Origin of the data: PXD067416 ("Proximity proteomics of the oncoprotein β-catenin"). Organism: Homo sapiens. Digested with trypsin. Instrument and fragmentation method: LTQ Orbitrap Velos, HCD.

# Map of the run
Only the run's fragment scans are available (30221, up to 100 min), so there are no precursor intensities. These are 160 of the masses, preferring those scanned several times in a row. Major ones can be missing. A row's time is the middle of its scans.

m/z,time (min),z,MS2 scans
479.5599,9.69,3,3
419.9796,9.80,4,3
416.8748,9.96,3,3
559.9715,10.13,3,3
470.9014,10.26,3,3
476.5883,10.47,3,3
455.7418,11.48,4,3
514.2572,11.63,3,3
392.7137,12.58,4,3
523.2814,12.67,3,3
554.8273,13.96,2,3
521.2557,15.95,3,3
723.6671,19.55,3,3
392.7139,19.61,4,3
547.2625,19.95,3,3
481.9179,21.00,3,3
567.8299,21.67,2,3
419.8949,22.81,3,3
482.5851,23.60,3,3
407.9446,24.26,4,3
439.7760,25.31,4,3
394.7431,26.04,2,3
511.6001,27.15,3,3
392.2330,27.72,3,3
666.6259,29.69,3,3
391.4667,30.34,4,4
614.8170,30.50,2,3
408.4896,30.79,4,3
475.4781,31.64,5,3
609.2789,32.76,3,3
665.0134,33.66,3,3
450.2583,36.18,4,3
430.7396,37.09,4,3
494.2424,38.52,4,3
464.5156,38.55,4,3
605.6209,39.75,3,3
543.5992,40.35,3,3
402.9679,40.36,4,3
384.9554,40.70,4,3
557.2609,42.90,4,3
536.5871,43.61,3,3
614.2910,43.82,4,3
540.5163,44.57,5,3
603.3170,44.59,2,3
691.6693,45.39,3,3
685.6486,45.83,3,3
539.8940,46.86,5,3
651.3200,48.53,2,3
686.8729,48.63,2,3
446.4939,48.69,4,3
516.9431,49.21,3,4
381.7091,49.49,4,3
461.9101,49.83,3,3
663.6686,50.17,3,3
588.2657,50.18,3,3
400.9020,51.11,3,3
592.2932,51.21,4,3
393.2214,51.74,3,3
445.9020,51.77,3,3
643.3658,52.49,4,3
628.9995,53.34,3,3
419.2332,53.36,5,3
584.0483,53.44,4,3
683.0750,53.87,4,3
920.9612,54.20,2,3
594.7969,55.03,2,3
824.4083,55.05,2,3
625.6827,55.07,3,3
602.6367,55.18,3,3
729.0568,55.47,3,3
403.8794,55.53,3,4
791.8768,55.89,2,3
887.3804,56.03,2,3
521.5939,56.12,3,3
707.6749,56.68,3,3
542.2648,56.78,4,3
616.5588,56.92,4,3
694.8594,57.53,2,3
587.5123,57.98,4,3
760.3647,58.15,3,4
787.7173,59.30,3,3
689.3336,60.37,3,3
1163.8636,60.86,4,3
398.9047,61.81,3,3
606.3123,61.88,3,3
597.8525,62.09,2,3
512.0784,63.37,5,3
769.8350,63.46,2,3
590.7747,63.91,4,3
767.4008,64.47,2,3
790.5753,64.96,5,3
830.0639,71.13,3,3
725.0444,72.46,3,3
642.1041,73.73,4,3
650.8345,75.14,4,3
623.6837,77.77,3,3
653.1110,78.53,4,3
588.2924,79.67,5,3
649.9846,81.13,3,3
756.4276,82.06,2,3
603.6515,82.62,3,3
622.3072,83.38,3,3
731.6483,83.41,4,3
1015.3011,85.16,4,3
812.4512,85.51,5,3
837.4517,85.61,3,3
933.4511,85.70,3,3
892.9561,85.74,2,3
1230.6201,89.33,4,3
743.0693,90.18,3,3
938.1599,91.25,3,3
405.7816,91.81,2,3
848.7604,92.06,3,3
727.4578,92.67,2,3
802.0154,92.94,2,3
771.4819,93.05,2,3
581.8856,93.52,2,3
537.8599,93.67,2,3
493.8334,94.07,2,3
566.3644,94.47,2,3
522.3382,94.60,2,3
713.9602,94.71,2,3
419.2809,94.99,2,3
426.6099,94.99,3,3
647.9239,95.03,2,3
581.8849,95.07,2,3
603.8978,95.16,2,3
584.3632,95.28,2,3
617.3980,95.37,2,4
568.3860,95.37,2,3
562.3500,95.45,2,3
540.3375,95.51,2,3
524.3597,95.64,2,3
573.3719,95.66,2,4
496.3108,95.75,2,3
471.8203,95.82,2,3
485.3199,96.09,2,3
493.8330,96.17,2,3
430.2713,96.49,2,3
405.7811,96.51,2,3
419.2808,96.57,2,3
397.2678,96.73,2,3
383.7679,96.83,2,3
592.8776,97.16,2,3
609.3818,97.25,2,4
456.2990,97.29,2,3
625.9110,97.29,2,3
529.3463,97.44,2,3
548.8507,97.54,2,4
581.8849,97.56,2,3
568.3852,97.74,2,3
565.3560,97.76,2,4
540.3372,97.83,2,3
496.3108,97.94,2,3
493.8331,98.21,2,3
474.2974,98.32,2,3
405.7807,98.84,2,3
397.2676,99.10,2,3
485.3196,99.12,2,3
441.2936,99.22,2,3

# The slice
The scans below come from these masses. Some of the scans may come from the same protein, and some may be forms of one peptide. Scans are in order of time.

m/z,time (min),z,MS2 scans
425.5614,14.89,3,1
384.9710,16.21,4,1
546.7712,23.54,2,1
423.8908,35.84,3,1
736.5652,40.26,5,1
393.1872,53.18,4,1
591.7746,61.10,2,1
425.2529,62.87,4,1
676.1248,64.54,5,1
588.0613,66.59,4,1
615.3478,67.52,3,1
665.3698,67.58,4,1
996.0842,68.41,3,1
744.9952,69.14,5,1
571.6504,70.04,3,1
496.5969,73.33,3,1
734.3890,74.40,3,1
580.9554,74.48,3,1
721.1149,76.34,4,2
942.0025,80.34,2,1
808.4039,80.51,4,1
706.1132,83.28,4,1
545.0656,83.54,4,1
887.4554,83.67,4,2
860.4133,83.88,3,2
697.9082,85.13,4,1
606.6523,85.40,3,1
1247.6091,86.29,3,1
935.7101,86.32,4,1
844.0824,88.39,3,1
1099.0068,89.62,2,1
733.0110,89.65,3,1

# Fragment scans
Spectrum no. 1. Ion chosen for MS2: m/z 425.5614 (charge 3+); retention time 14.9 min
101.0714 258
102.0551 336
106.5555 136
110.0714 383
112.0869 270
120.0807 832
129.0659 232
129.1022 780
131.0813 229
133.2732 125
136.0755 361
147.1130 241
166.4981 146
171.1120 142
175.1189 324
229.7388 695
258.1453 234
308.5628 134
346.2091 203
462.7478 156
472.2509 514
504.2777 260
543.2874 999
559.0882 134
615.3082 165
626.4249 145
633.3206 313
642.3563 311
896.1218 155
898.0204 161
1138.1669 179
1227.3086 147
Explained peaks:
mz,ion
147.1130,y1
346.2091,y3
504.2777,y5
633.3206,y6
472.2509,b4
543.2874,b5
642.3563,b6
129.1022,y1-H2O
258.1453,y2-NH3
615.3082,y6-H2O
101.0714,immonium Q
102.0551,immonium E
112.0869,immonium R-NH3
Candidate: LRSDAVESAAQK (confidence 99%)
Source protein: Probable RNA polymerase II nuclear localization protein SLC7A6OS (SLC7A6OS, Q96CW6)

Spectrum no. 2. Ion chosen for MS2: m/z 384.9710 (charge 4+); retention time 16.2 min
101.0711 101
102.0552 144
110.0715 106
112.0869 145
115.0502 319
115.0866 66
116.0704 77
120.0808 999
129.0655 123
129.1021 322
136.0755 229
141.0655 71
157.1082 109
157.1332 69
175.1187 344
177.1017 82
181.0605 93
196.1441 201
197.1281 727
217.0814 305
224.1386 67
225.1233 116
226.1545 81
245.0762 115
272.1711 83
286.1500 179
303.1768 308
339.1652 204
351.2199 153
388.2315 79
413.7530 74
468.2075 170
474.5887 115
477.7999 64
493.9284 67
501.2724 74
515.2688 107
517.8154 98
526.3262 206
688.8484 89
Explained peaks:
mz,ion
175.1187,y1
272.1711,y2
413.7530,y6²⁺
477.7999,y7²⁺
526.3262,y8²⁺
351.2199,y8³⁺
157.1082,y1-H2O
517.8154,y8-NH3²⁺
224.1386,b2-H2O
225.1233,b2-NH3
339.1652,b3-H2O
468.2075,b4-H2O
101.0711,a1
102.0552,immonium E
112.0869,immonium R-NH3
Candidate: QLDEPKLERRPR (confidence 90%)
Source protein: Eukaryotic translation initiation factor 4B (EIF4B, P23588)

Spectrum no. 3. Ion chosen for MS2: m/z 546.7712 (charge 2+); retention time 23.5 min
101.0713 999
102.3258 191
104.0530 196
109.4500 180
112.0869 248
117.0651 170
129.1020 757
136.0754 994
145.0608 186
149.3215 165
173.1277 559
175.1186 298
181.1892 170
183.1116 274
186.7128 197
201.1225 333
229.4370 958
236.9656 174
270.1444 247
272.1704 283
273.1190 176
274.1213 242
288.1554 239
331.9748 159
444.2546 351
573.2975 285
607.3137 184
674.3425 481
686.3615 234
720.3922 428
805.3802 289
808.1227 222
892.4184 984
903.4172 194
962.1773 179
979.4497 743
Explained peaks:
mz,ion
175.1186,y1
272.1704,y2
444.2546,y4
573.2975,y5
674.3425,y6
805.3802,y7
892.4184,y8
979.4497,y9
201.1225,b2
288.1554,b3
183.1116,b2-H2O
270.1444,b3-H2O
173.1277,a2
104.0530,immonium M
112.0869,immonium R-NH3
Candidate: ISSMTETAPR (confidence 99%)
Source protein: Isoform 4 of Host cell factor 1 (HCFC1, P51610-4)

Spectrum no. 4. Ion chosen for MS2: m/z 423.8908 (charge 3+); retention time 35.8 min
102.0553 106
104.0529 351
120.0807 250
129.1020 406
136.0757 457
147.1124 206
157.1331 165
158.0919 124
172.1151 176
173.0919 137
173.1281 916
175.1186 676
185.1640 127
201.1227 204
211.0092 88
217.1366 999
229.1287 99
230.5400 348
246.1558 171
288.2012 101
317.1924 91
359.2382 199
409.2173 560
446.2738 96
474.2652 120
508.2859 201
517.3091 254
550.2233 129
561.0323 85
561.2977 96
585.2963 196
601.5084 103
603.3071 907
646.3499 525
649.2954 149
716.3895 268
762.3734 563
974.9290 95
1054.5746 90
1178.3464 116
Explained peaks:
mz,ion
175.1186,y1
246.1558,y2
409.2173,y3
508.2859,y4
762.3734,b6
158.0919,y1-NH3
229.1287,y2-NH3
185.1640,a2
550.2233,internal-RDYD
136.0757,immonium Y
Candidate: IVRDYDVYAR (confidence 90%)
Source protein: Choline-phosphate cytidylyltransferase A (PCYT1A, P49585) (or a close relative)

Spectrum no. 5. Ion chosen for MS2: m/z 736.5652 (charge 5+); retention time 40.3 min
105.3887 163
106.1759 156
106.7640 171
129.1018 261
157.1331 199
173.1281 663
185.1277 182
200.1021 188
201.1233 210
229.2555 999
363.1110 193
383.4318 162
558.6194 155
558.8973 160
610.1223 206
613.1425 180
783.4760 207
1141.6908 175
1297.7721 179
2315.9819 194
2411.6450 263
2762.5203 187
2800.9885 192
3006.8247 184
Explained peaks: none
Candidate: no confident match

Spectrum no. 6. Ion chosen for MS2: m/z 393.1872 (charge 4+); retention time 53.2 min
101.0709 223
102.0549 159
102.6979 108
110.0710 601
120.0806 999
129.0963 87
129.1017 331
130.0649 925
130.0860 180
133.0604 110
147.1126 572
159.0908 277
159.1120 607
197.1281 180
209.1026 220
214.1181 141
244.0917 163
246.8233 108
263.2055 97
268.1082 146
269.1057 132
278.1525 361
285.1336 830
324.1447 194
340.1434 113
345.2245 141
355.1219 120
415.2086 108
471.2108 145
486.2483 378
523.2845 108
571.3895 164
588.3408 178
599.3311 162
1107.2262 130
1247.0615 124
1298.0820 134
Explained peaks:
mz,ion
147.1126,y1
278.1525,y2
415.2086,y3
486.2483,y4
599.3311,y5
285.1336,b2
471.2108,b3
129.1017,y1-H2O
130.0860,y1-NH3
209.1026,internal-AH
244.0917,internal-QD
269.1057,internal-HM
324.1447,internal-HW
340.1434,internal-AHM
101.0709,immonium Q
102.0549,immonium E
110.0710,immonium H
120.0806,immonium F
159.0908,immonium W
Candidate: FHWEQDQIAHMK (confidence 99%)
Source protein: ATP-binding cassette sub-family F member 2 (ABCF2, Q9UG63)

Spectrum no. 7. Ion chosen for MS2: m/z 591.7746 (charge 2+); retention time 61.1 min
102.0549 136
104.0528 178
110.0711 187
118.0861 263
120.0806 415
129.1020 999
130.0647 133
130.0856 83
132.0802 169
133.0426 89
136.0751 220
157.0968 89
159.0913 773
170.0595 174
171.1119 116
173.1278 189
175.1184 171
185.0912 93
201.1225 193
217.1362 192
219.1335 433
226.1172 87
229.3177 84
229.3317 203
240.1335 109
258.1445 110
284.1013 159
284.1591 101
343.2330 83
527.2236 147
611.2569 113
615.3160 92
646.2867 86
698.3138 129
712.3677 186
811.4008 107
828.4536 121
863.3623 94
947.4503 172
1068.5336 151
Explained peaks:
mz,ion
118.0861,y1
219.1335,y2
863.3623,b7
201.1225,y2-H2O
284.1013,b2-NH3
527.2236,b4-NH3
120.0806,immonium F
159.0913,immonium W
Candidate: WNKDFGDTTV (confidence 90%)
Source protein: Spastin (SPAST, Q9UBP0)

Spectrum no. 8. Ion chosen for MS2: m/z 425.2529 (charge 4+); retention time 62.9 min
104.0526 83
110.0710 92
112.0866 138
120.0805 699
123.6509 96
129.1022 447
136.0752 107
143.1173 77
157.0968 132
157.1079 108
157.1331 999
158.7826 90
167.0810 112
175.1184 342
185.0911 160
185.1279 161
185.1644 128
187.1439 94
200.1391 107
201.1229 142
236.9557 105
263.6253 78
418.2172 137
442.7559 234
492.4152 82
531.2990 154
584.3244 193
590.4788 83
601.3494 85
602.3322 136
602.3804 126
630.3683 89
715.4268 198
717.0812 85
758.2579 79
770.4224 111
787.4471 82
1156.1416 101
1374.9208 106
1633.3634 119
Explained peaks:
mz,ion
175.1184,y1
601.3494,y5
201.1229,y5³⁺
787.4471,y7
442.7559,y8²⁺
185.1279,b2
602.3322,b5
715.4268,b6
157.1079,y1-H2O
770.4224,y7-NH3
584.3244,b5-H2O
157.1331,a2
129.1022,internal-GV-CO
157.0968,internal-GV
167.0810,internal-PS-H2O
185.0911,internal-PS
418.2172,internal-FNR
531.2990,internal-LFNR
112.0866,immonium R-NH3
120.0805,immonium F
Candidate: ALFNRLVPSVNGVRR (confidence 99%)
Source protein: C-1-tetrahydrofolate synthase, cytoplasmic (MTHFD1, P11586)

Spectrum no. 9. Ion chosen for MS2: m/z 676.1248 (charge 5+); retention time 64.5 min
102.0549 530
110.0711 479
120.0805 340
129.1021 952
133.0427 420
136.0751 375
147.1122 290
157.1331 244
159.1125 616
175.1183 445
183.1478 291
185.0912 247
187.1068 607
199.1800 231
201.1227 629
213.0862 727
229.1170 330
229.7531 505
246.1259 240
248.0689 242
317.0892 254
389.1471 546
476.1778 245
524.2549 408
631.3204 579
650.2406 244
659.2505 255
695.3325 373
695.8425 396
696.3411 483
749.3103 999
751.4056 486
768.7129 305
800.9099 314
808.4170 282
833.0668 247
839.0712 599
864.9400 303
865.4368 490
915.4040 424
Explained peaks:
mz,ion
175.1183,y1
524.2549,y9²⁺
631.3204,y11²⁺
695.8425,y12²⁺
800.9099,y14²⁺
864.9400,y16²⁺
839.0712,y23³⁺
187.1068,b2
749.3103,b7
159.1125,a2
389.1471,internal-C(+57.02)LD
476.1778,internal-SC(+57.02)LD
659.2505,internal-PDSTEE
102.0549,immonium E
110.0711,immonium H
133.0427,immonium C(cam)
136.0751,immonium Y
696.3411,y12²⁺ iso1
865.4368,y16²⁺ iso1
Candidate: VSSSC(+57.02)LDLPDSTEEKGAPIETLGYHSASNRR (confidence 90%)
Source protein: Regulation of nuclear pre-mRNA domain-containing protein 2 (RPRD2, Q5VT52)

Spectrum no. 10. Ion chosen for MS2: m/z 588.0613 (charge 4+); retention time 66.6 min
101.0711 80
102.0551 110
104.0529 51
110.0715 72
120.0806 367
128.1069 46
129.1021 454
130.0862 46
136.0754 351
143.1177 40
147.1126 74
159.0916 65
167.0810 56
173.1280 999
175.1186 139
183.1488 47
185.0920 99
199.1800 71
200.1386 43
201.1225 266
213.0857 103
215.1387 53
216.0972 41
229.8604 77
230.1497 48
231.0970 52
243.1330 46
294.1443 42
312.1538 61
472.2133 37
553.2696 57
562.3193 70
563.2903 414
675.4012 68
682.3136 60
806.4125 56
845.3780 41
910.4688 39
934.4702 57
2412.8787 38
Explained peaks:
mz,ion
175.1186,y1
563.2903,y4
806.4125,y6
934.4702,y7
910.4688,y14²⁺
201.1225,b2
312.1538,b3-H2O
173.1280,a2
185.0920,internal-DP-CO
213.0857,internal-DP
215.1387,internal-LE-CO
231.0970,internal-ET
243.1330,internal-LE
101.0711,immonium Q
102.0551,immonium E
136.0754,immonium Y
Candidate: SLETVYLERNPLQKDPQYR (confidence 90%)
Source protein: Protein phosphatase 1 regulatory subunit 7 (PPP1R7, Q15435)

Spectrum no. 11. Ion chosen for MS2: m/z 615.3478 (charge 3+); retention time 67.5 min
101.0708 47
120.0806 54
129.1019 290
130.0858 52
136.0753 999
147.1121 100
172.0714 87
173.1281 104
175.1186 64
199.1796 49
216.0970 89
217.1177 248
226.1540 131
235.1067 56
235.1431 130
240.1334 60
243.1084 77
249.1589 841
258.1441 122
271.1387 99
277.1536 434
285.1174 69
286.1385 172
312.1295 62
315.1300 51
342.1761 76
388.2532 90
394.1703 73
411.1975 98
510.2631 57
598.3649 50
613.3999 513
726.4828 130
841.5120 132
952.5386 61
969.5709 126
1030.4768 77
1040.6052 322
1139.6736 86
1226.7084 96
Explained peaks:
mz,ion
147.1121,y1
388.2532,y3
613.3999,y5
726.4828,y6
841.5120,y7
969.5709,y8
1040.6052,y9
1139.6736,y10
1226.7084,y11
277.1536,b2
129.1019,y1-H2O
130.0858,y1-NH3
258.1441,y2-NH3
952.5386,y8-NH3
249.1589,a2
172.0714,internal-GN
226.1540,internal-PK
243.1084,internal-GNA
271.1387,internal-VGN
315.1300,internal-AQD
342.1761,internal-VGNA
101.0708,immonium Q
136.0753,immonium Y
Candidate: IYVGNASVAQDIPKLQK (confidence 99%)
Source protein: Dual specificity protein phosphatase 3 (DUSP3, P51452)

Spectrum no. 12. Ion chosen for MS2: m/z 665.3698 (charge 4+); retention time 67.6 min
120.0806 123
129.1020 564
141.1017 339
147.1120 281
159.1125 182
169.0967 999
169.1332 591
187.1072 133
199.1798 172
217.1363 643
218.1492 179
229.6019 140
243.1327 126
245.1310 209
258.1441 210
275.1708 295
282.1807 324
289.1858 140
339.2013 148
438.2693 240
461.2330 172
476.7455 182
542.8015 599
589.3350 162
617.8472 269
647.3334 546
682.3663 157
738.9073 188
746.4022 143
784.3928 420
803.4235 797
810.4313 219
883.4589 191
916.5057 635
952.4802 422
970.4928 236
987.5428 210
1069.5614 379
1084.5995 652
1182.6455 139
Explained peaks:
mz,ion
147.1120,y1
218.1492,y2
289.1858,y3
589.3350,y12²⁺
617.8472,y13²⁺
682.3663,y14²⁺
738.9073,y15²⁺
784.3928,b7
883.4589,b8
970.4928,b9
1069.5614,b10
1182.6455,b11
129.1020,y1-H2O
952.4802,b9-H2O
476.7455,b9-H2O²⁺
Candidate: NSDRTPLVSVLLEGPPHSGKTALAAK (confidence 90%)
Source protein: Vesicle-fusing ATPase (NSF, P46459)

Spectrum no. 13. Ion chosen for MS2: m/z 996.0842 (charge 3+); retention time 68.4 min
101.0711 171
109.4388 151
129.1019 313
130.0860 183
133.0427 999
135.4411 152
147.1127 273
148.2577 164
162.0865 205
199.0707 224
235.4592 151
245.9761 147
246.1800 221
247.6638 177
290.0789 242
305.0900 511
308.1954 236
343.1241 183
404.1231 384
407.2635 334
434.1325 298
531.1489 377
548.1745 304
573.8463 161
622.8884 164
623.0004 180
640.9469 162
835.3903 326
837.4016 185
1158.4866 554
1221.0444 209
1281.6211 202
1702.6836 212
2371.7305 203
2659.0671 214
Explained peaks:
mz,ion
147.1127,y1
246.1800,y2
835.3903,y7
1158.4866,y9
1702.6836,y13
305.0900,b3
434.1325,b4
548.1745,b5
129.1019,y1-H2O
130.0860,y1-NH3
531.1489,b5-NH3
308.1954,internal-PPI
404.1231,internal-C(+57.02)EN
407.2635,internal-PPIV
133.0427,immonium C(cam)
Candidate: SGC(+57.02)ENPPIVSKDWDNEYC(+57.02)SNEC(+57.02)VVK (confidence 90%)
Source protein: TOX high mobility group box family member 4 (TOX4, O94842)

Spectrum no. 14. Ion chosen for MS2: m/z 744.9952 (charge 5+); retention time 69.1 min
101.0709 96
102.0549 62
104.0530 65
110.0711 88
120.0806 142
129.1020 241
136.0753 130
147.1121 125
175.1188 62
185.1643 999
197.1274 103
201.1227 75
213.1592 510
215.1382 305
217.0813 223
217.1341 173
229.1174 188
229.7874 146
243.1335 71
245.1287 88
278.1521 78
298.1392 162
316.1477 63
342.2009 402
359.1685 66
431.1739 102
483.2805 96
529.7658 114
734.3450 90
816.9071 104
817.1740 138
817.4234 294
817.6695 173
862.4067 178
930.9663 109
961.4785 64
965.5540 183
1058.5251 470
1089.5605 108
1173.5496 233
Explained peaks:
mz,ion
147.1121,y1
278.1521,y2
965.5540,y8
483.2805,y8²⁺
213.1592,b2
342.2009,b3
129.1020,y1-H2O
185.1643,a2
359.1685,internal-PFN
101.0709,immonium Q
102.0549,immonium E
104.0530,immonium M
110.0711,immonium H
120.0806,immonium F
136.0753,immonium Y
Candidate: IVEIPFNSTNKYQLSIHKNPNTSEPQHLLVMK with an M+1 precursor (confidence 30%); alternatively IVEIPFN(+0.98)STNKYQLSIHKNPNTSEPQHLLVMK (confidence 5%); alternatively IVEIPFNSTNKYQ(+0.98)LSIHKNPNTSEPQHLLVMK (confidence 5%); alternatively IVEIPFNSTN(+0.98)KYQLSIHKNPNTSEPQHLLVMK (confidence 5%); alternatively none of these (confidence 55%)
Source protein: Sodium/potassium-transporting ATPase subunit alpha-1 (ATP1A1, P05023), if the peptide is right

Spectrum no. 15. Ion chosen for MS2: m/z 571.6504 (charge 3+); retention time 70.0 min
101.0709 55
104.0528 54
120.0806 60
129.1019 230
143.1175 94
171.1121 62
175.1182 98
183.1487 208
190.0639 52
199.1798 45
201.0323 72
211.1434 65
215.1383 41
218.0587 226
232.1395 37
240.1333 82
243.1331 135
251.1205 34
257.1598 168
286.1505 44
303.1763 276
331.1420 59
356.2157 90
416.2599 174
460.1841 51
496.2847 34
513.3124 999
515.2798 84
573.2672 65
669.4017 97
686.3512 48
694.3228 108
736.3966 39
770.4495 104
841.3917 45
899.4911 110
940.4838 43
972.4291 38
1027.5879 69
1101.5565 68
Explained peaks:
mz,ion
175.1182,y1
232.1395,y2
303.1763,y3
416.2599,y4
513.3124,y5
257.1598,y5²⁺
669.4017,y7
770.4495,y8
899.4911,y9
1027.5879,y10
218.0587,b2
331.1420,b3
460.1841,b4
573.2672,b5
686.3512,b6
1101.5565,b10
286.1505,y3-NH3
496.2847,y5-NH3
190.0639,a2
183.1487,internal-PI-CO
211.1434,internal-PI
215.1383,internal-LE-CO
243.1331,internal-LE
356.2157,internal-LEL
Candidate: GC(+57.02)LELIKETGVPIAGR (confidence 99%)
Source protein: C-1-tetrahydrofolate synthase, cytoplasmic (MTHFD1, P11586)

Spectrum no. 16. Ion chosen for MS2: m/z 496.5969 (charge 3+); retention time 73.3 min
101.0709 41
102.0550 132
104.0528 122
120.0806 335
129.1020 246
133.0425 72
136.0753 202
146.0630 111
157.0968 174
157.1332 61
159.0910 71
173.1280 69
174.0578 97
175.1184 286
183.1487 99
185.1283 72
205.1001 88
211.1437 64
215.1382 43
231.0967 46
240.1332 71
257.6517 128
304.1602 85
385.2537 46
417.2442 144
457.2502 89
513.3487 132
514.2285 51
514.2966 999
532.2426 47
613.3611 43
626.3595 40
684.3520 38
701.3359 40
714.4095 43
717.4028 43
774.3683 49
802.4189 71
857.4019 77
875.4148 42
Explained peaks:
mz,ion
175.1184,y1
304.1602,y2
417.2442,y3
514.2966,y4
257.6517,y4²⁺
613.3611,y5
714.4095,y6
174.0578,b1
532.2426,b4
774.3683,b6
875.4148,b7
514.2285,b4-H2O
857.4019,b7-H2O
146.0630,a1
183.1487,internal-PL-CO
211.1437,internal-PL
215.1382,internal-TL
231.0967,internal-ET
102.0550,immonium E
104.0528,immonium M
Candidate: (+42.01)-MEKTLETVPLER (confidence 99%)
Source protein: Heterogeneous nuclear ribonucleoproteins A2/B1 (HNRNPA2B1, P22626)

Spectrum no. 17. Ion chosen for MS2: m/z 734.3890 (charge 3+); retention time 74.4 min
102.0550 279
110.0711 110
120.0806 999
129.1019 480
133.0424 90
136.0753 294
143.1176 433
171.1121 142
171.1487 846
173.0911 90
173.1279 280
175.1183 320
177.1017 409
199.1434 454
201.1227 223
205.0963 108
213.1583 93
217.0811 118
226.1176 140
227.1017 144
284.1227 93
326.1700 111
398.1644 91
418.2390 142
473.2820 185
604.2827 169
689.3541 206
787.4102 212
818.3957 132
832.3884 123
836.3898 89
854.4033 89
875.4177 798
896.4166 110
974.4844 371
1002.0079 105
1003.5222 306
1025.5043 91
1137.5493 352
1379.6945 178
Explained peaks:
mz,ion
175.1183,y1
473.2820,y4
689.3541,y6
818.3957,y7
875.4177,y8
974.4844,y9
1137.5493,y10
1379.6945,y12
1002.0079,y18²⁺
199.1434,b2
171.1487,a2
217.0811,internal-ES
227.1017,internal-PE
284.1227,internal-GPE
398.1644,internal-NGPE
102.0550,immonium E
136.0753,immonium Y
Candidate: VVNGPEILNKYVGESEANIR (confidence 90%)
Source protein: Vesicle-fusing ATPase (NSF, P46459)

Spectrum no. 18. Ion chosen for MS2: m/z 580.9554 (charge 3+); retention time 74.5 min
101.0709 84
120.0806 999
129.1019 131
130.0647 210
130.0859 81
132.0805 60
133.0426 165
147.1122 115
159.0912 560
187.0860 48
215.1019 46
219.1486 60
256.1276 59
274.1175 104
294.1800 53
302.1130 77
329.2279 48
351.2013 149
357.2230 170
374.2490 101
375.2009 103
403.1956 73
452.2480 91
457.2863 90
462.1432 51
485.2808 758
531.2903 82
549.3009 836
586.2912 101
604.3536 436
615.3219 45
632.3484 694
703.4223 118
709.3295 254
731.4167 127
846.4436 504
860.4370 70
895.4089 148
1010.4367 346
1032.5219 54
Explained peaks:
mz,ion
147.1122,y1
294.1800,y2
351.2013,y3
452.2480,y4
549.3009,y5
709.3295,y6
895.4089,y7
1010.4367,y8
357.2230,b3
485.2808,b4
632.3484,b5
731.4167,b6
846.4436,b7
1032.5219,b8
129.1019,y1-H2O
130.0859,y1-NH3
531.2903,y5-H2O
615.3219,b5-NH3
329.2279,a3
457.2863,a4
604.3536,a5
703.4223,a6
215.1019,internal-VD
256.1276,internal-PTG
274.1175,internal-DW-CO
302.1130,internal-DW
375.2009,internal-QFV
403.1956,internal-PTGF
462.1432,internal-DWC(+57.02)
101.0709,immonium Q
120.0806,immonium F
133.0426,immonium C(cam)
159.0912,immonium W
Candidate: RSIQFVDWC(+57.02)PTGFK (confidence 99%)
Source protein: Tubulin alpha-1B chain (TUBA1B, P68363) (or a close relative)

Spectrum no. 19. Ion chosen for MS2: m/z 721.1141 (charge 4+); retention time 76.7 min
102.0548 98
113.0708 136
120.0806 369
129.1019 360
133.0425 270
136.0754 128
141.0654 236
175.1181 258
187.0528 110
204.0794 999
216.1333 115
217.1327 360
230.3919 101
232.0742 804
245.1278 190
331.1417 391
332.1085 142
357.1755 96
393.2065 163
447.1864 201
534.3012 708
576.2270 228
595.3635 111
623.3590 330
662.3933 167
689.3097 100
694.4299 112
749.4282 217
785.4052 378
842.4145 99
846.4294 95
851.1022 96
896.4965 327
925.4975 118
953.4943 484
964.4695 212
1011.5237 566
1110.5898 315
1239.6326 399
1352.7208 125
Explained peaks:
mz,ion
175.1181,y1
534.3012,y4
662.3933,y5
749.4282,y6
896.4965,y7
1011.5237,y8
1110.5898,y9
1239.6326,y10
1352.7208,y11
842.4145,y14²⁺
964.4695,y16²⁺
232.0742,b2
331.1417,b3
785.4052,b7
393.2065,b7²⁺
953.4943,b9
133.0425,a1
204.0794,a2
925.4975,a9
216.1333,internal-SK
217.1327,internal-PF-CO
245.1278,internal-PF
332.1085,internal-SDE
447.1864,internal-PFSD
576.2270,internal-PFSDE
689.3097,internal-PFSDEI
102.0548,immonium E
120.0806,immonium F
136.0754,immonium Y
Candidate: C(+57.02)AVGLRQPAPFSDEIEVDFSKPYVR with an M+1 precursor (confidence 99%)
Source protein: Choline-phosphate cytidylyltransferase A (PCYT1A, P49585)

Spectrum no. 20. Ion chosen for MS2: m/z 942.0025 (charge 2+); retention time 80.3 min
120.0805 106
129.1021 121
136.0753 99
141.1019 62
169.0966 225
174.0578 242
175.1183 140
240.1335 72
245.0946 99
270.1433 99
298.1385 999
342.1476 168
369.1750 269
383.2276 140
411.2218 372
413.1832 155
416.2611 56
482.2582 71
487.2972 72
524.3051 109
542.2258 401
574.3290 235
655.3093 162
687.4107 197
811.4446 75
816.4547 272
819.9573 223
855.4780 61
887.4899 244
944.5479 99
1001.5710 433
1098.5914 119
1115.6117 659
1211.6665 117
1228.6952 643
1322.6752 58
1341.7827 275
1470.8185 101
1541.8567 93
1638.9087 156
Explained peaks:
mz,ion
175.1183,y1
416.2611,y3
487.2972,y4
574.3290,y5
687.4107,y6
816.4547,y7
944.5479,y8
1001.5710,y9
1115.6117,y10
1228.6952,y11
1341.7827,y12
1470.8185,y13
1541.8567,y14
1638.9087,y15
819.9573,y15²⁺
855.4780,y16²⁺
174.0578,b1
245.0946,b2
342.1476,b3
413.1832,b4
542.2258,b5
655.3093,b6
1098.5914,y10-NH3
1211.6665,y11-NH3
811.4446,y15-NH3²⁺
141.1019,internal-AP-CO
169.0966,internal-AP
240.1335,internal-APA
298.1385,internal-PAE
369.1750,internal-APAE
411.2218,internal-PAEI
524.3051,internal-PAEIL
Candidate: (+42.01)-MAPAEILNGKEISAQIR (confidence 99%)
Source protein: C-1-tetrahydrofolate synthase, cytoplasmic (MTHFD1, P11586)

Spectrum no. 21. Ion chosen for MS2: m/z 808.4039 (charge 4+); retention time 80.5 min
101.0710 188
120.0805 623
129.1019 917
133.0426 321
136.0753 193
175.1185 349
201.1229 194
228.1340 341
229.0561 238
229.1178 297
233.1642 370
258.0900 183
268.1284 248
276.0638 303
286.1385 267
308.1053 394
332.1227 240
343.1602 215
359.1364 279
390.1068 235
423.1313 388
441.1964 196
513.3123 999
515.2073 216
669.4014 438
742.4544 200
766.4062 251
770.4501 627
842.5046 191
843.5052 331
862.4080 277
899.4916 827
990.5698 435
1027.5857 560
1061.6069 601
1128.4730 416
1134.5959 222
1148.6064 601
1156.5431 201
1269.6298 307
Compared with scan 15, this peptide measures about 1517.66 Da heavier. Shared peaks include scan 15's y1, y5, y7, y8, y9 and y10.
Explained peaks:
mz,ion
175.1185,y1
513.3123,y5
669.4014,y7
770.4501,y8
899.4916,y9
1027.5857,y10
1148.6064,y21²⁺
286.1385,b3
515.2073,b5
268.1284,b3-H2O
343.1602,internal-DLN
359.1364,internal-PC(+57.02)T
390.1068,internal-NDC(+57.02)
423.1313,internal-DC(+57.02)F
120.0805,immonium F
133.0426,immonium C(cam)
Candidate: GDLNDC(+57.02)FIPC(+57.02)TPKGC(+57.02)LELIKETGVPIAGR (confidence 90%)
Source protein: C-1-tetrahydrofolate synthase, cytoplasmic (MTHFD1, P11586)

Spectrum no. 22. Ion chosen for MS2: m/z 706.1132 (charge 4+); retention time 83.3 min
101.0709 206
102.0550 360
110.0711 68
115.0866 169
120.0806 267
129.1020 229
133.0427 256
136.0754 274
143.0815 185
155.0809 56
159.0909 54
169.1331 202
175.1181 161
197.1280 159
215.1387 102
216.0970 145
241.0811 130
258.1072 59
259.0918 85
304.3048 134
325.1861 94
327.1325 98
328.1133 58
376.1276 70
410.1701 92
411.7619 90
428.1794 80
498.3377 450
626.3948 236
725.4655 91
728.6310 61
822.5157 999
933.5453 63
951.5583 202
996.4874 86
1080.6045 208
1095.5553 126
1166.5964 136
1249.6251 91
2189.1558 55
Explained peaks:
mz,ion
175.1181,y1
498.3377,y4
626.3948,y5
725.4655,y6
822.5157,y7
411.7619,y7²⁺
951.5583,y8
1080.6045,y9
143.0815,b2
996.4874,b9
1095.5553,b10
1166.5964,b11
933.5453,y8-H2O
1249.6251,b12-H2O
115.0866,a2
169.1331,internal-PV-CO
197.1280,internal-PV
216.0970,internal-SQ
241.0811,internal-EE-H2O
258.1072,internal-QE
259.0918,internal-EE
325.1861,internal-PVQ
376.1276,internal-C(+57.02)SQ
101.0709,immonium Q
102.0550,immonium E
110.0711,immonium H
120.0806,immonium F
133.0427,immonium C(cam)
Candidate: AAENNVFHLVATVC(+57.02)SQEEPVQPLLR (confidence 90%)
Source protein: Probable RNA polymerase II nuclear localization protein SLC7A6OS (SLC7A6OS, Q96CW6)

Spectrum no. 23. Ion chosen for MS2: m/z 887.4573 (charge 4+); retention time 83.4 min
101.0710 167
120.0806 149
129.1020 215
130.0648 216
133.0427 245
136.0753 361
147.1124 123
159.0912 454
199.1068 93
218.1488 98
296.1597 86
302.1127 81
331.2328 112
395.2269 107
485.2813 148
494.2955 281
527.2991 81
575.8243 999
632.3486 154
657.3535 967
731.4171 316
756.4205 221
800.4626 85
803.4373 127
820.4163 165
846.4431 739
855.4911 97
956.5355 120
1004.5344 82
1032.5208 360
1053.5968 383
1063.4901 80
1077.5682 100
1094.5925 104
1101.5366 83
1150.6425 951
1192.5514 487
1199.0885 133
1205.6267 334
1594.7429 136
Relative to scan 18, the neutral mass is about 1805.96 Da heavier. Shared peaks include that scan's b4, b5, b6, b7, b8 and y1.
Explained peaks:
mz,ion
147.1124,y1
218.1488,y2
331.2328,y3
657.3535,y7
756.4205,y8
855.4911,y9
956.5355,y10
1053.5968,y11
527.2991,y11²⁺
1150.6425,y12
575.8243,y12²⁺
485.2813,b4
632.3486,b5
731.4171,b6
846.4431,b7
1032.5208,b8
1192.5514,b9
1594.7429,b13
1199.0885,b20²⁺
129.1020,y1-H2O
199.1068,internal-PT
296.1597,internal-PPT
302.1127,internal-DW
395.2269,internal-PPTV
494.2955,internal-PPTVV
101.0710,immonium Q
120.0806,immonium F
133.0427,immonium C(cam)
136.0753,immonium Y
159.0912,immonium W
Candidate: RSIQFVDWC(+57.02)PTGFKVGINYQPPTVVPGGDLAK (confidence 99%)
Source protein: Tubulin alpha-1B chain (TUBA1B, P68363) (or a close relative)

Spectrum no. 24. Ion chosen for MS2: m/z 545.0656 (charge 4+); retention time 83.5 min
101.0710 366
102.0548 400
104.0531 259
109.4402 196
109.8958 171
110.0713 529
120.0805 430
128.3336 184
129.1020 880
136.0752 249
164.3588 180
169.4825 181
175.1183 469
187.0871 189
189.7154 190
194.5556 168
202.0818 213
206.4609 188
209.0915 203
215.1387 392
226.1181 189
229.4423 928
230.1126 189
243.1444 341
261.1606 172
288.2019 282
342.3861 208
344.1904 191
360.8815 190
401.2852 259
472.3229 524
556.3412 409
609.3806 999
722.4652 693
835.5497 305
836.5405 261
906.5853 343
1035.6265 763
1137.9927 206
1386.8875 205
Explained peaks:
mz,ion
175.1183,y1
288.2019,y2
401.2852,y3
472.3229,y4
609.3806,y5
722.4652,y6
835.5497,y7
906.5853,y8
1035.6265,y9
243.1444,b2
344.1904,b3
556.3412,b5
226.1181,b2-NH3
202.0818,internal-NS
215.1387,internal-TL
230.1126,internal-TQ
101.0710,immonium Q
102.0548,immonium E
110.0713,immonium H
Candidate: NKTLVTQNSGVEALIHAILR (confidence 99%)
Source protein: Junction plakoglobin (JUP, P14923)

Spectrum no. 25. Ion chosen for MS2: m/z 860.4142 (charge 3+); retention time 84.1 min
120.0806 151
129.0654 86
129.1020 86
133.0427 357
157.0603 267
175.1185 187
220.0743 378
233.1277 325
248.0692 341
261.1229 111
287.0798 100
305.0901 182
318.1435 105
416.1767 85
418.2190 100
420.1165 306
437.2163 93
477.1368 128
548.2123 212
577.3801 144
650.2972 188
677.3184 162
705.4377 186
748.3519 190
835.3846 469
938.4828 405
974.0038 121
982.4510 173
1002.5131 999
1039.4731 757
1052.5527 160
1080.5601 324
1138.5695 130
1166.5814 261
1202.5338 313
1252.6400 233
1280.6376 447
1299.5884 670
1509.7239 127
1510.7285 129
Explained peaks:
mz,ion
175.1185,y1
418.2190,y3
677.3184,y5
748.3519,y6
835.3846,y7
982.4510,y8
1039.4731,y9
1202.5338,y10
1299.5884,y11
650.2972,y11²⁺
1509.7239,y13
938.4828,y16²⁺
974.0038,y17²⁺
1002.5131,y18²⁺
1080.5601,y20²⁺
1166.5814,y22²⁺
248.0692,b2
305.0901,b3
420.1165,b4
477.1368,b5
1280.6376,b13
287.0798,b3-H2O
133.0427,a1
220.0743,a2
1252.6400,a13
129.0654,internal-GA
233.1277,internal-PY-CO
261.1229,internal-PY
318.1435,internal-PYG
577.3801,internal-PRLPL
120.0806,immonium F
1510.7285,y13 iso1
Candidate: C(+57.02)SGDGVGAPRLPLPYGFSAMQGWR (confidence 99%)
Source protein: Protein phosphatase 1G (PPM1G, O15355)

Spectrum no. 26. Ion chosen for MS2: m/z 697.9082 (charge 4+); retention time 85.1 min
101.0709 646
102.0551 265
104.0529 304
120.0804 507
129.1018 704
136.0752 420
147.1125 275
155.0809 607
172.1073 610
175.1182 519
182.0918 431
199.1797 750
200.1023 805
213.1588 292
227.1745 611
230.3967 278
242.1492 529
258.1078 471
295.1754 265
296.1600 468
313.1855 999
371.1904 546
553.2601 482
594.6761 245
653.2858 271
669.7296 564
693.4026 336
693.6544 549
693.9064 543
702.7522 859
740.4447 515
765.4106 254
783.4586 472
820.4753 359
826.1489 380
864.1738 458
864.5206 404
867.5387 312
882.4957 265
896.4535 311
Explained peaks:
mz,ion
175.1182,y1
172.1073,y3²⁺
740.4447,y7
669.7296,y18³⁺
702.7522,y19³⁺
783.4586,y21³⁺
826.1489,y22³⁺
200.1023,b2
313.1855,b3
882.4957,y16-NH3²⁺
182.0918,b2-H2O
295.1754,b3-H2O
296.1600,b3-NH3
553.2601,b5-NH3
765.4106,b7-NH3
101.0709,a1
693.4026,prec-H2O⁴⁺
693.6544,prec-NH3⁴⁺
199.1797,internal-IL-CO
213.1588,internal-IV
227.1745,internal-IL
242.1492,internal-LQ
258.1078,internal-QE
371.1904,internal-LQE
102.0551,immonium E
120.0804,immonium F
693.9064,prec-NH3⁴⁺ iso1
Candidate: QALQEIVILPSLRPELFTGLRAPAR (confidence 90%)
Source protein: Spastin (SPAST, Q9UBP0)

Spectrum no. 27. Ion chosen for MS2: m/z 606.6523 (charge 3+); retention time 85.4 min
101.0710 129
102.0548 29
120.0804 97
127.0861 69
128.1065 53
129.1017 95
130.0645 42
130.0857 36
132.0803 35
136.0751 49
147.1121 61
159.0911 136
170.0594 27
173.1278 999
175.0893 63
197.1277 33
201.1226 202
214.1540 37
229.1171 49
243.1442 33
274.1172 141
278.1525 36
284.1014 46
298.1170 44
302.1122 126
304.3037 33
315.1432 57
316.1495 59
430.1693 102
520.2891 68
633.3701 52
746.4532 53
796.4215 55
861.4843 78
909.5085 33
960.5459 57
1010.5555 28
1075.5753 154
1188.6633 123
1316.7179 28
Explained peaks:
mz,ion
147.1121,y1
278.1525,y2
520.2891,y4
633.3701,y5
746.4532,y6
861.4843,y7
960.5459,y8
1075.5753,y9
1188.6633,y10
1316.7179,y11
201.1226,b2
316.1495,b3
129.1017,y1-H2O
130.0857,y1-NH3
173.1278,a2
229.1171,internal-LD
243.1442,internal-NK
274.1172,internal-DW-CO
302.1122,internal-DW
315.1432,internal-WQ
430.1693,internal-DWQ
101.0710,immonium Q
159.0911,immonium W
Candidate: SLDWQIDVDLLNKMK (confidence 99%)
Source protein: 26S proteasome non-ATPase regulatory subunit 6 (PSMD6, Q15008)

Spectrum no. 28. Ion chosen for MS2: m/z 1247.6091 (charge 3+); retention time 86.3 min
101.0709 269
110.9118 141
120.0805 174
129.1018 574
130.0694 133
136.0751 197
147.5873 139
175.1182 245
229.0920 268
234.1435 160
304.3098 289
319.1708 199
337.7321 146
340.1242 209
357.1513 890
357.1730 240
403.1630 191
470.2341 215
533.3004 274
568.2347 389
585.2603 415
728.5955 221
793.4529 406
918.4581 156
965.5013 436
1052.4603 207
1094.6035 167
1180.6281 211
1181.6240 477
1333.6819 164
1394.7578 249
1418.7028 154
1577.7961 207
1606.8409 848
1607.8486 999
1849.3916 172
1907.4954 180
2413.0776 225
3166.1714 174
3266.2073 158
Explained peaks:
mz,ion
175.1182,y1
319.1708,y3
533.3004,y5
793.4529,y7
965.5013,y9
1180.6281,y11
1394.7578,y13
1606.8409,y15
229.0920,b2
357.1513,b3
470.2341,b4
585.2603,b5
340.1242,b3-NH3
568.2347,b5-NH3
357.1730,internal-QLD
403.1630,internal-C(+57.02)IE
101.0709,immonium Q
120.0805,immonium F
1181.6240,y11 iso1
1607.8486,y15 iso1
Candidate: NNQLDPTSKEDFLN(+0.98)IC(+57.02)IEPDTISKGDFITIGSR with an M+2 precursor (confidence 60%); alternatively NNQLDPTSKEDFLNIC(+57.02)IEPDTISKGDFITIGSR with an M+3 precursor (confidence 30%)
The extra dalton could be deamidation or an isotope peak.
Source protein: Acylglycerol kinase, mitochondrial (AGK, Q53H12)

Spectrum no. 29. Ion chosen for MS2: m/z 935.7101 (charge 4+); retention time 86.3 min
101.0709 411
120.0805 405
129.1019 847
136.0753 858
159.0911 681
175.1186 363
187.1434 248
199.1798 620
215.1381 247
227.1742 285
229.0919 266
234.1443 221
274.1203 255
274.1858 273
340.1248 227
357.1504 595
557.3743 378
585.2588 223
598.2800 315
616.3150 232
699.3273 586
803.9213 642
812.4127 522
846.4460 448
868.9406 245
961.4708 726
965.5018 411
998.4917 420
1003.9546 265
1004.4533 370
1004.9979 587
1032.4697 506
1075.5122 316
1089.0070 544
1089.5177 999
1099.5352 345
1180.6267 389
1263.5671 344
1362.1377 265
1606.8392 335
Explained peaks:
mz,ion
175.1186,y1
965.5018,y9
1180.6267,y11
1606.8392,y15
803.9213,y15²⁺
1004.9979,y18²⁺
229.0919,b2
357.1504,b3
585.2588,b5
998.4917,b9
340.1248,b3-NH3
101.0709,immonium Q
120.0805,immonium F
Candidate: NNQLDPTSKEDFLNIC(+57.02)IEPDTISKGDFITIGSR with an M+2 precursor (confidence 70%); alternatively NNQLDPTSKEDFLN(+0.98)IC(+57.02)IEPDTISKGDFITIGSR with an M+1 precursor (confidence 20%)
The extra dalton could be deamidation or an isotope peak.
Source protein: Acylglycerol kinase, mitochondrial (AGK, Q53H12)

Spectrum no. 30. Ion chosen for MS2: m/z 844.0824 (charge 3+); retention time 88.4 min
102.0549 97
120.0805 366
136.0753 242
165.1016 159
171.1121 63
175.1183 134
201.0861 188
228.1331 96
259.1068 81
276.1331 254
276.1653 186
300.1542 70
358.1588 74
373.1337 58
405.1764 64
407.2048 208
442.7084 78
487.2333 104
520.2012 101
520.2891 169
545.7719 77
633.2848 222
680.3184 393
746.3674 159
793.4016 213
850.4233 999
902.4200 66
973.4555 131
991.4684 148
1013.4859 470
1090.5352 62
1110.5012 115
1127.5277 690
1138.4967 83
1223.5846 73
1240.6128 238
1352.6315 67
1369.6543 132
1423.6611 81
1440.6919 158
Explained peaks:
mz,ion
175.1183,y1
276.1653,y2
407.2048,y3
520.2891,y4
680.3184,y5
793.4016,y6
850.4233,y7
1013.4859,y8
1127.5277,y9
1240.6128,y10
1369.6543,y11
1440.6919,y12
276.1331,b2
405.1764,b3
520.2012,b4
633.2848,b5
746.3674,b6
991.4684,b9
1090.5352,b10
1110.5012,y9-NH3
1223.5846,y10-NH3
1352.6315,y11-NH3
1423.6611,y12-NH3
259.1068,b2-NH3
902.4200,b8-H2O
973.4555,b9-H2O
171.1121,internal-AV
201.0861,internal-AE
228.1331,internal-LN
300.1542,internal-VAE
358.1588,internal-EDL
373.1337,internal-QED
102.0549,immonium E
120.0805,immonium F
136.0753,immonium Y
Candidate: FQEDLISSAVAELNYGLC(+57.02)LMTR (confidence 99%)
Source protein: Transcriptional regulator QRICH1 (QRICH1, Q2TAL8)

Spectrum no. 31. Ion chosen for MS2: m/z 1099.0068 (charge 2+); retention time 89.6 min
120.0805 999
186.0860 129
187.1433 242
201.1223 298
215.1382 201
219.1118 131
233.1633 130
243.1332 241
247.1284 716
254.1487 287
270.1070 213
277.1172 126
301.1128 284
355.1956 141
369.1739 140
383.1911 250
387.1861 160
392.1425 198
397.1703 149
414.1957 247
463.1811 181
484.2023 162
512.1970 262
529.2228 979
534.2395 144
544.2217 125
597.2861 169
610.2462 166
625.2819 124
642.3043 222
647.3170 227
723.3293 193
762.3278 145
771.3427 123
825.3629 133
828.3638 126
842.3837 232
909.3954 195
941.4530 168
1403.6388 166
Explained peaks:
mz,ion
247.1284,y2
534.2395,y5
647.3170,y6
529.2228,b5
642.3043,b6
771.3427,b7
842.3837,b8
941.4530,b9
1403.6388,b13
387.1861,y4-H2O
512.1970,b5-NH3
625.2819,b6-NH3
825.3629,b8-NH3
201.1223,a2
186.0860,internal-NA
187.1433,internal-TL-CO
215.1382,internal-TL
219.1118,internal-FA
243.1332,internal-IE
277.1172,internal-EF
301.1128,internal-DNA
392.1425,internal-DEF
414.1957,internal-LDNA
463.1811,internal-DEFA
120.0805,immonium F
Candidate: DLDNAIEAVDEFAFLEGTLD (confidence 90%)
Source protein: DNA polymerase epsilon subunit 4 (POLE4, Q9NR33)

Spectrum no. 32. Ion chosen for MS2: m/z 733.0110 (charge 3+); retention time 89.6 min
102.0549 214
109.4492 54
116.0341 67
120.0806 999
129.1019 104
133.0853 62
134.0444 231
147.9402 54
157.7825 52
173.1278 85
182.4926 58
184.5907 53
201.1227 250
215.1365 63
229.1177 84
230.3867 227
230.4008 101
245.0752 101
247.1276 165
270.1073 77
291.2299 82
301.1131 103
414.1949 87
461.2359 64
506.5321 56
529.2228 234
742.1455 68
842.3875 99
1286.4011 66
Same neutral mass as scan 31, in a different charge state and at about the same time. The peaks in common include scan 31's b5, b8 and y2.
Explained peaks:
mz,ion
134.0444,y1
247.1276,y2
229.1177,b2
529.2228,b5
842.3875,b8
116.0341,y1-H2O
201.1227,a2
215.1365,internal-TL
245.0752,internal-DE
301.1131,internal-DNA
414.1949,internal-LDNA
461.2359,internal-AFLE
102.0549,immonium E
120.0806,immonium F
Candidate: DLDNAIEAVDEFAFLEGTLD (confidence 90%)
Source protein: DNA polymerase epsilon subunit 4 (POLE4, Q9NR33)

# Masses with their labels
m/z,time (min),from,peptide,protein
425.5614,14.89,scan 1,LRSDAVESAAQK,SLC7A6OS
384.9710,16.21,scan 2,QLDEPKLERRPR,EIF4B
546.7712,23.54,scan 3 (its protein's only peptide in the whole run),ISSMTETAPR,HCFC1 (rests on one peptide)
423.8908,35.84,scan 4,IVRDYDVYAR,PCYT1A (or a close relative)
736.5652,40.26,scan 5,unknown,-
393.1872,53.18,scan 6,FHWEQDQIAHMK,ABCF2
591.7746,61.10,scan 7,WNKDFGDTTV,SPAST
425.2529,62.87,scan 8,ALFNRLVPSVNGVRR,MTHFD1
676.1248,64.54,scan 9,VSSSC(+57.02)LDLPDSTEEKGAPIETLGYHSASNRR,RPRD2
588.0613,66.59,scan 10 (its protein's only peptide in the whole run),SLETVYLERNPLQKDPQYR,PPP1R7 (rests on one peptide)
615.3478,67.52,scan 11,IYVGNASVAQDIPKLQK,DUSP3
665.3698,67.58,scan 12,NSDRTPLVSVLLEGPPHSGKTALAAK,NSF
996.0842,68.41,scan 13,SGC(+57.02)ENPPIVSKDWDNEYC(+57.02)SNEC(+57.02)VVK,TOX4
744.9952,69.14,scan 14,IVEIPFNSTNKYQLSIHKNPNTSEPQHLLVMK with an M+1 precursor (only a guess),"ATP1A1, if the peptide is right"
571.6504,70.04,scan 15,GC(+57.02)LELIKETGVPIAGR,MTHFD1
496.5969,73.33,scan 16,(+42.01)-MEKTLETVPLER,HNRNPA2B1
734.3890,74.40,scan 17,VVNGPEILNKYVGESEANIR,NSF
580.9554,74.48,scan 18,RSIQFVDWC(+57.02)PTGFK,TUBA1B (or a close relative)
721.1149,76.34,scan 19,C(+57.02)AVGLRQPAPFSDEIEVDFSKPYVR with an M+1 precursor,PCYT1A
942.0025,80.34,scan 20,(+42.01)-MAPAEILNGKEISAQIR,MTHFD1
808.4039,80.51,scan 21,GDLNDC(+57.02)FIPC(+57.02)TPKGC(+57.02)LELIKETGVPIAGR,MTHFD1
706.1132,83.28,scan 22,AAENNVFHLVATVC(+57.02)SQEEPVQPLLR,SLC7A6OS
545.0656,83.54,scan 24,NKTLVTQNSGVEALIHAILR,JUP
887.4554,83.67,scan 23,RSIQFVDWC(+57.02)PTGFKVGINYQPPTVVPGGDLAK,TUBA1B (or a close relative)
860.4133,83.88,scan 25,C(+57.02)SGDGVGAPRLPLPYGFSAMQGWR,PPM1G
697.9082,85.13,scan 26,QALQEIVILPSLRPELFTGLRAPAR,SPAST
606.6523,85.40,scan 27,SLDWQIDVDLLNKMK,PSMD6
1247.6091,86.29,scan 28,NNQLDPTSKEDFLN(+0.98)IC(+57.02)IEPDTISKGDFITIGSR with an M+2 precursor (uncertain),AGK
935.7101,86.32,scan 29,NNQLDPTSKEDFLNIC(+57.02)IEPDTISKGDFITIGSR with an M+2 precursor (uncertain),AGK
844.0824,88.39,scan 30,FQEDLISSAVAELNYGLC(+57.02)LMTR,QRICH1
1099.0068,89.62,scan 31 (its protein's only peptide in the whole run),DLDNAIEAVDEFAFLEGTLD,POLE4 (rests on one peptide)
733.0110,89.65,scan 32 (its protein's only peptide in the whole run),DLDNAIEAVDEFAFLEGTLD,POLE4 (rests on one peptide)

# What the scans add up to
- Scans 1 and 22: 2 peptides of Probable RNA polymerase II nuclear localization protein SLC7A6OS (SLC7A6OS, Q96CW6). These scans cover residues 30-41 and 49-73 of its 309 residues.
- Scans 4 and 19: 2 peptides of Choline-phosphate cytidylyltransferase A (PCYT1A, P49585). These scans cover residues 37-61 and 209-218 of its 367 residues. 1 of the peptides could also come from a close relative.
- Scans 7 and 26: 2 peptides of Spastin (SPAST, Q9UBP0). These scans cover residues 352-376 and 607-616 of its 616 residues.
- Scans 8, 15, 20 and 21: 4 peptides of C-1-tetrahydrofolate synthase, cytoplasmic (MTHFD1, P11586). These scans cover residues 1-17, 138-166 and 474-488 of its 935 residues.
- Scans 12 and 17: 2 peptides of Vesicle-fusing ATPase (NSF, P46459). These scans cover residues 284-303 and 530-555 of its 744 residues.
- Scans 18 and 23: 2 peptides of Tubulin alpha-1B chain (TUBA1B, P68363). These scans cover residues 339-370 of its 451 residues. Each could also come from a close relative.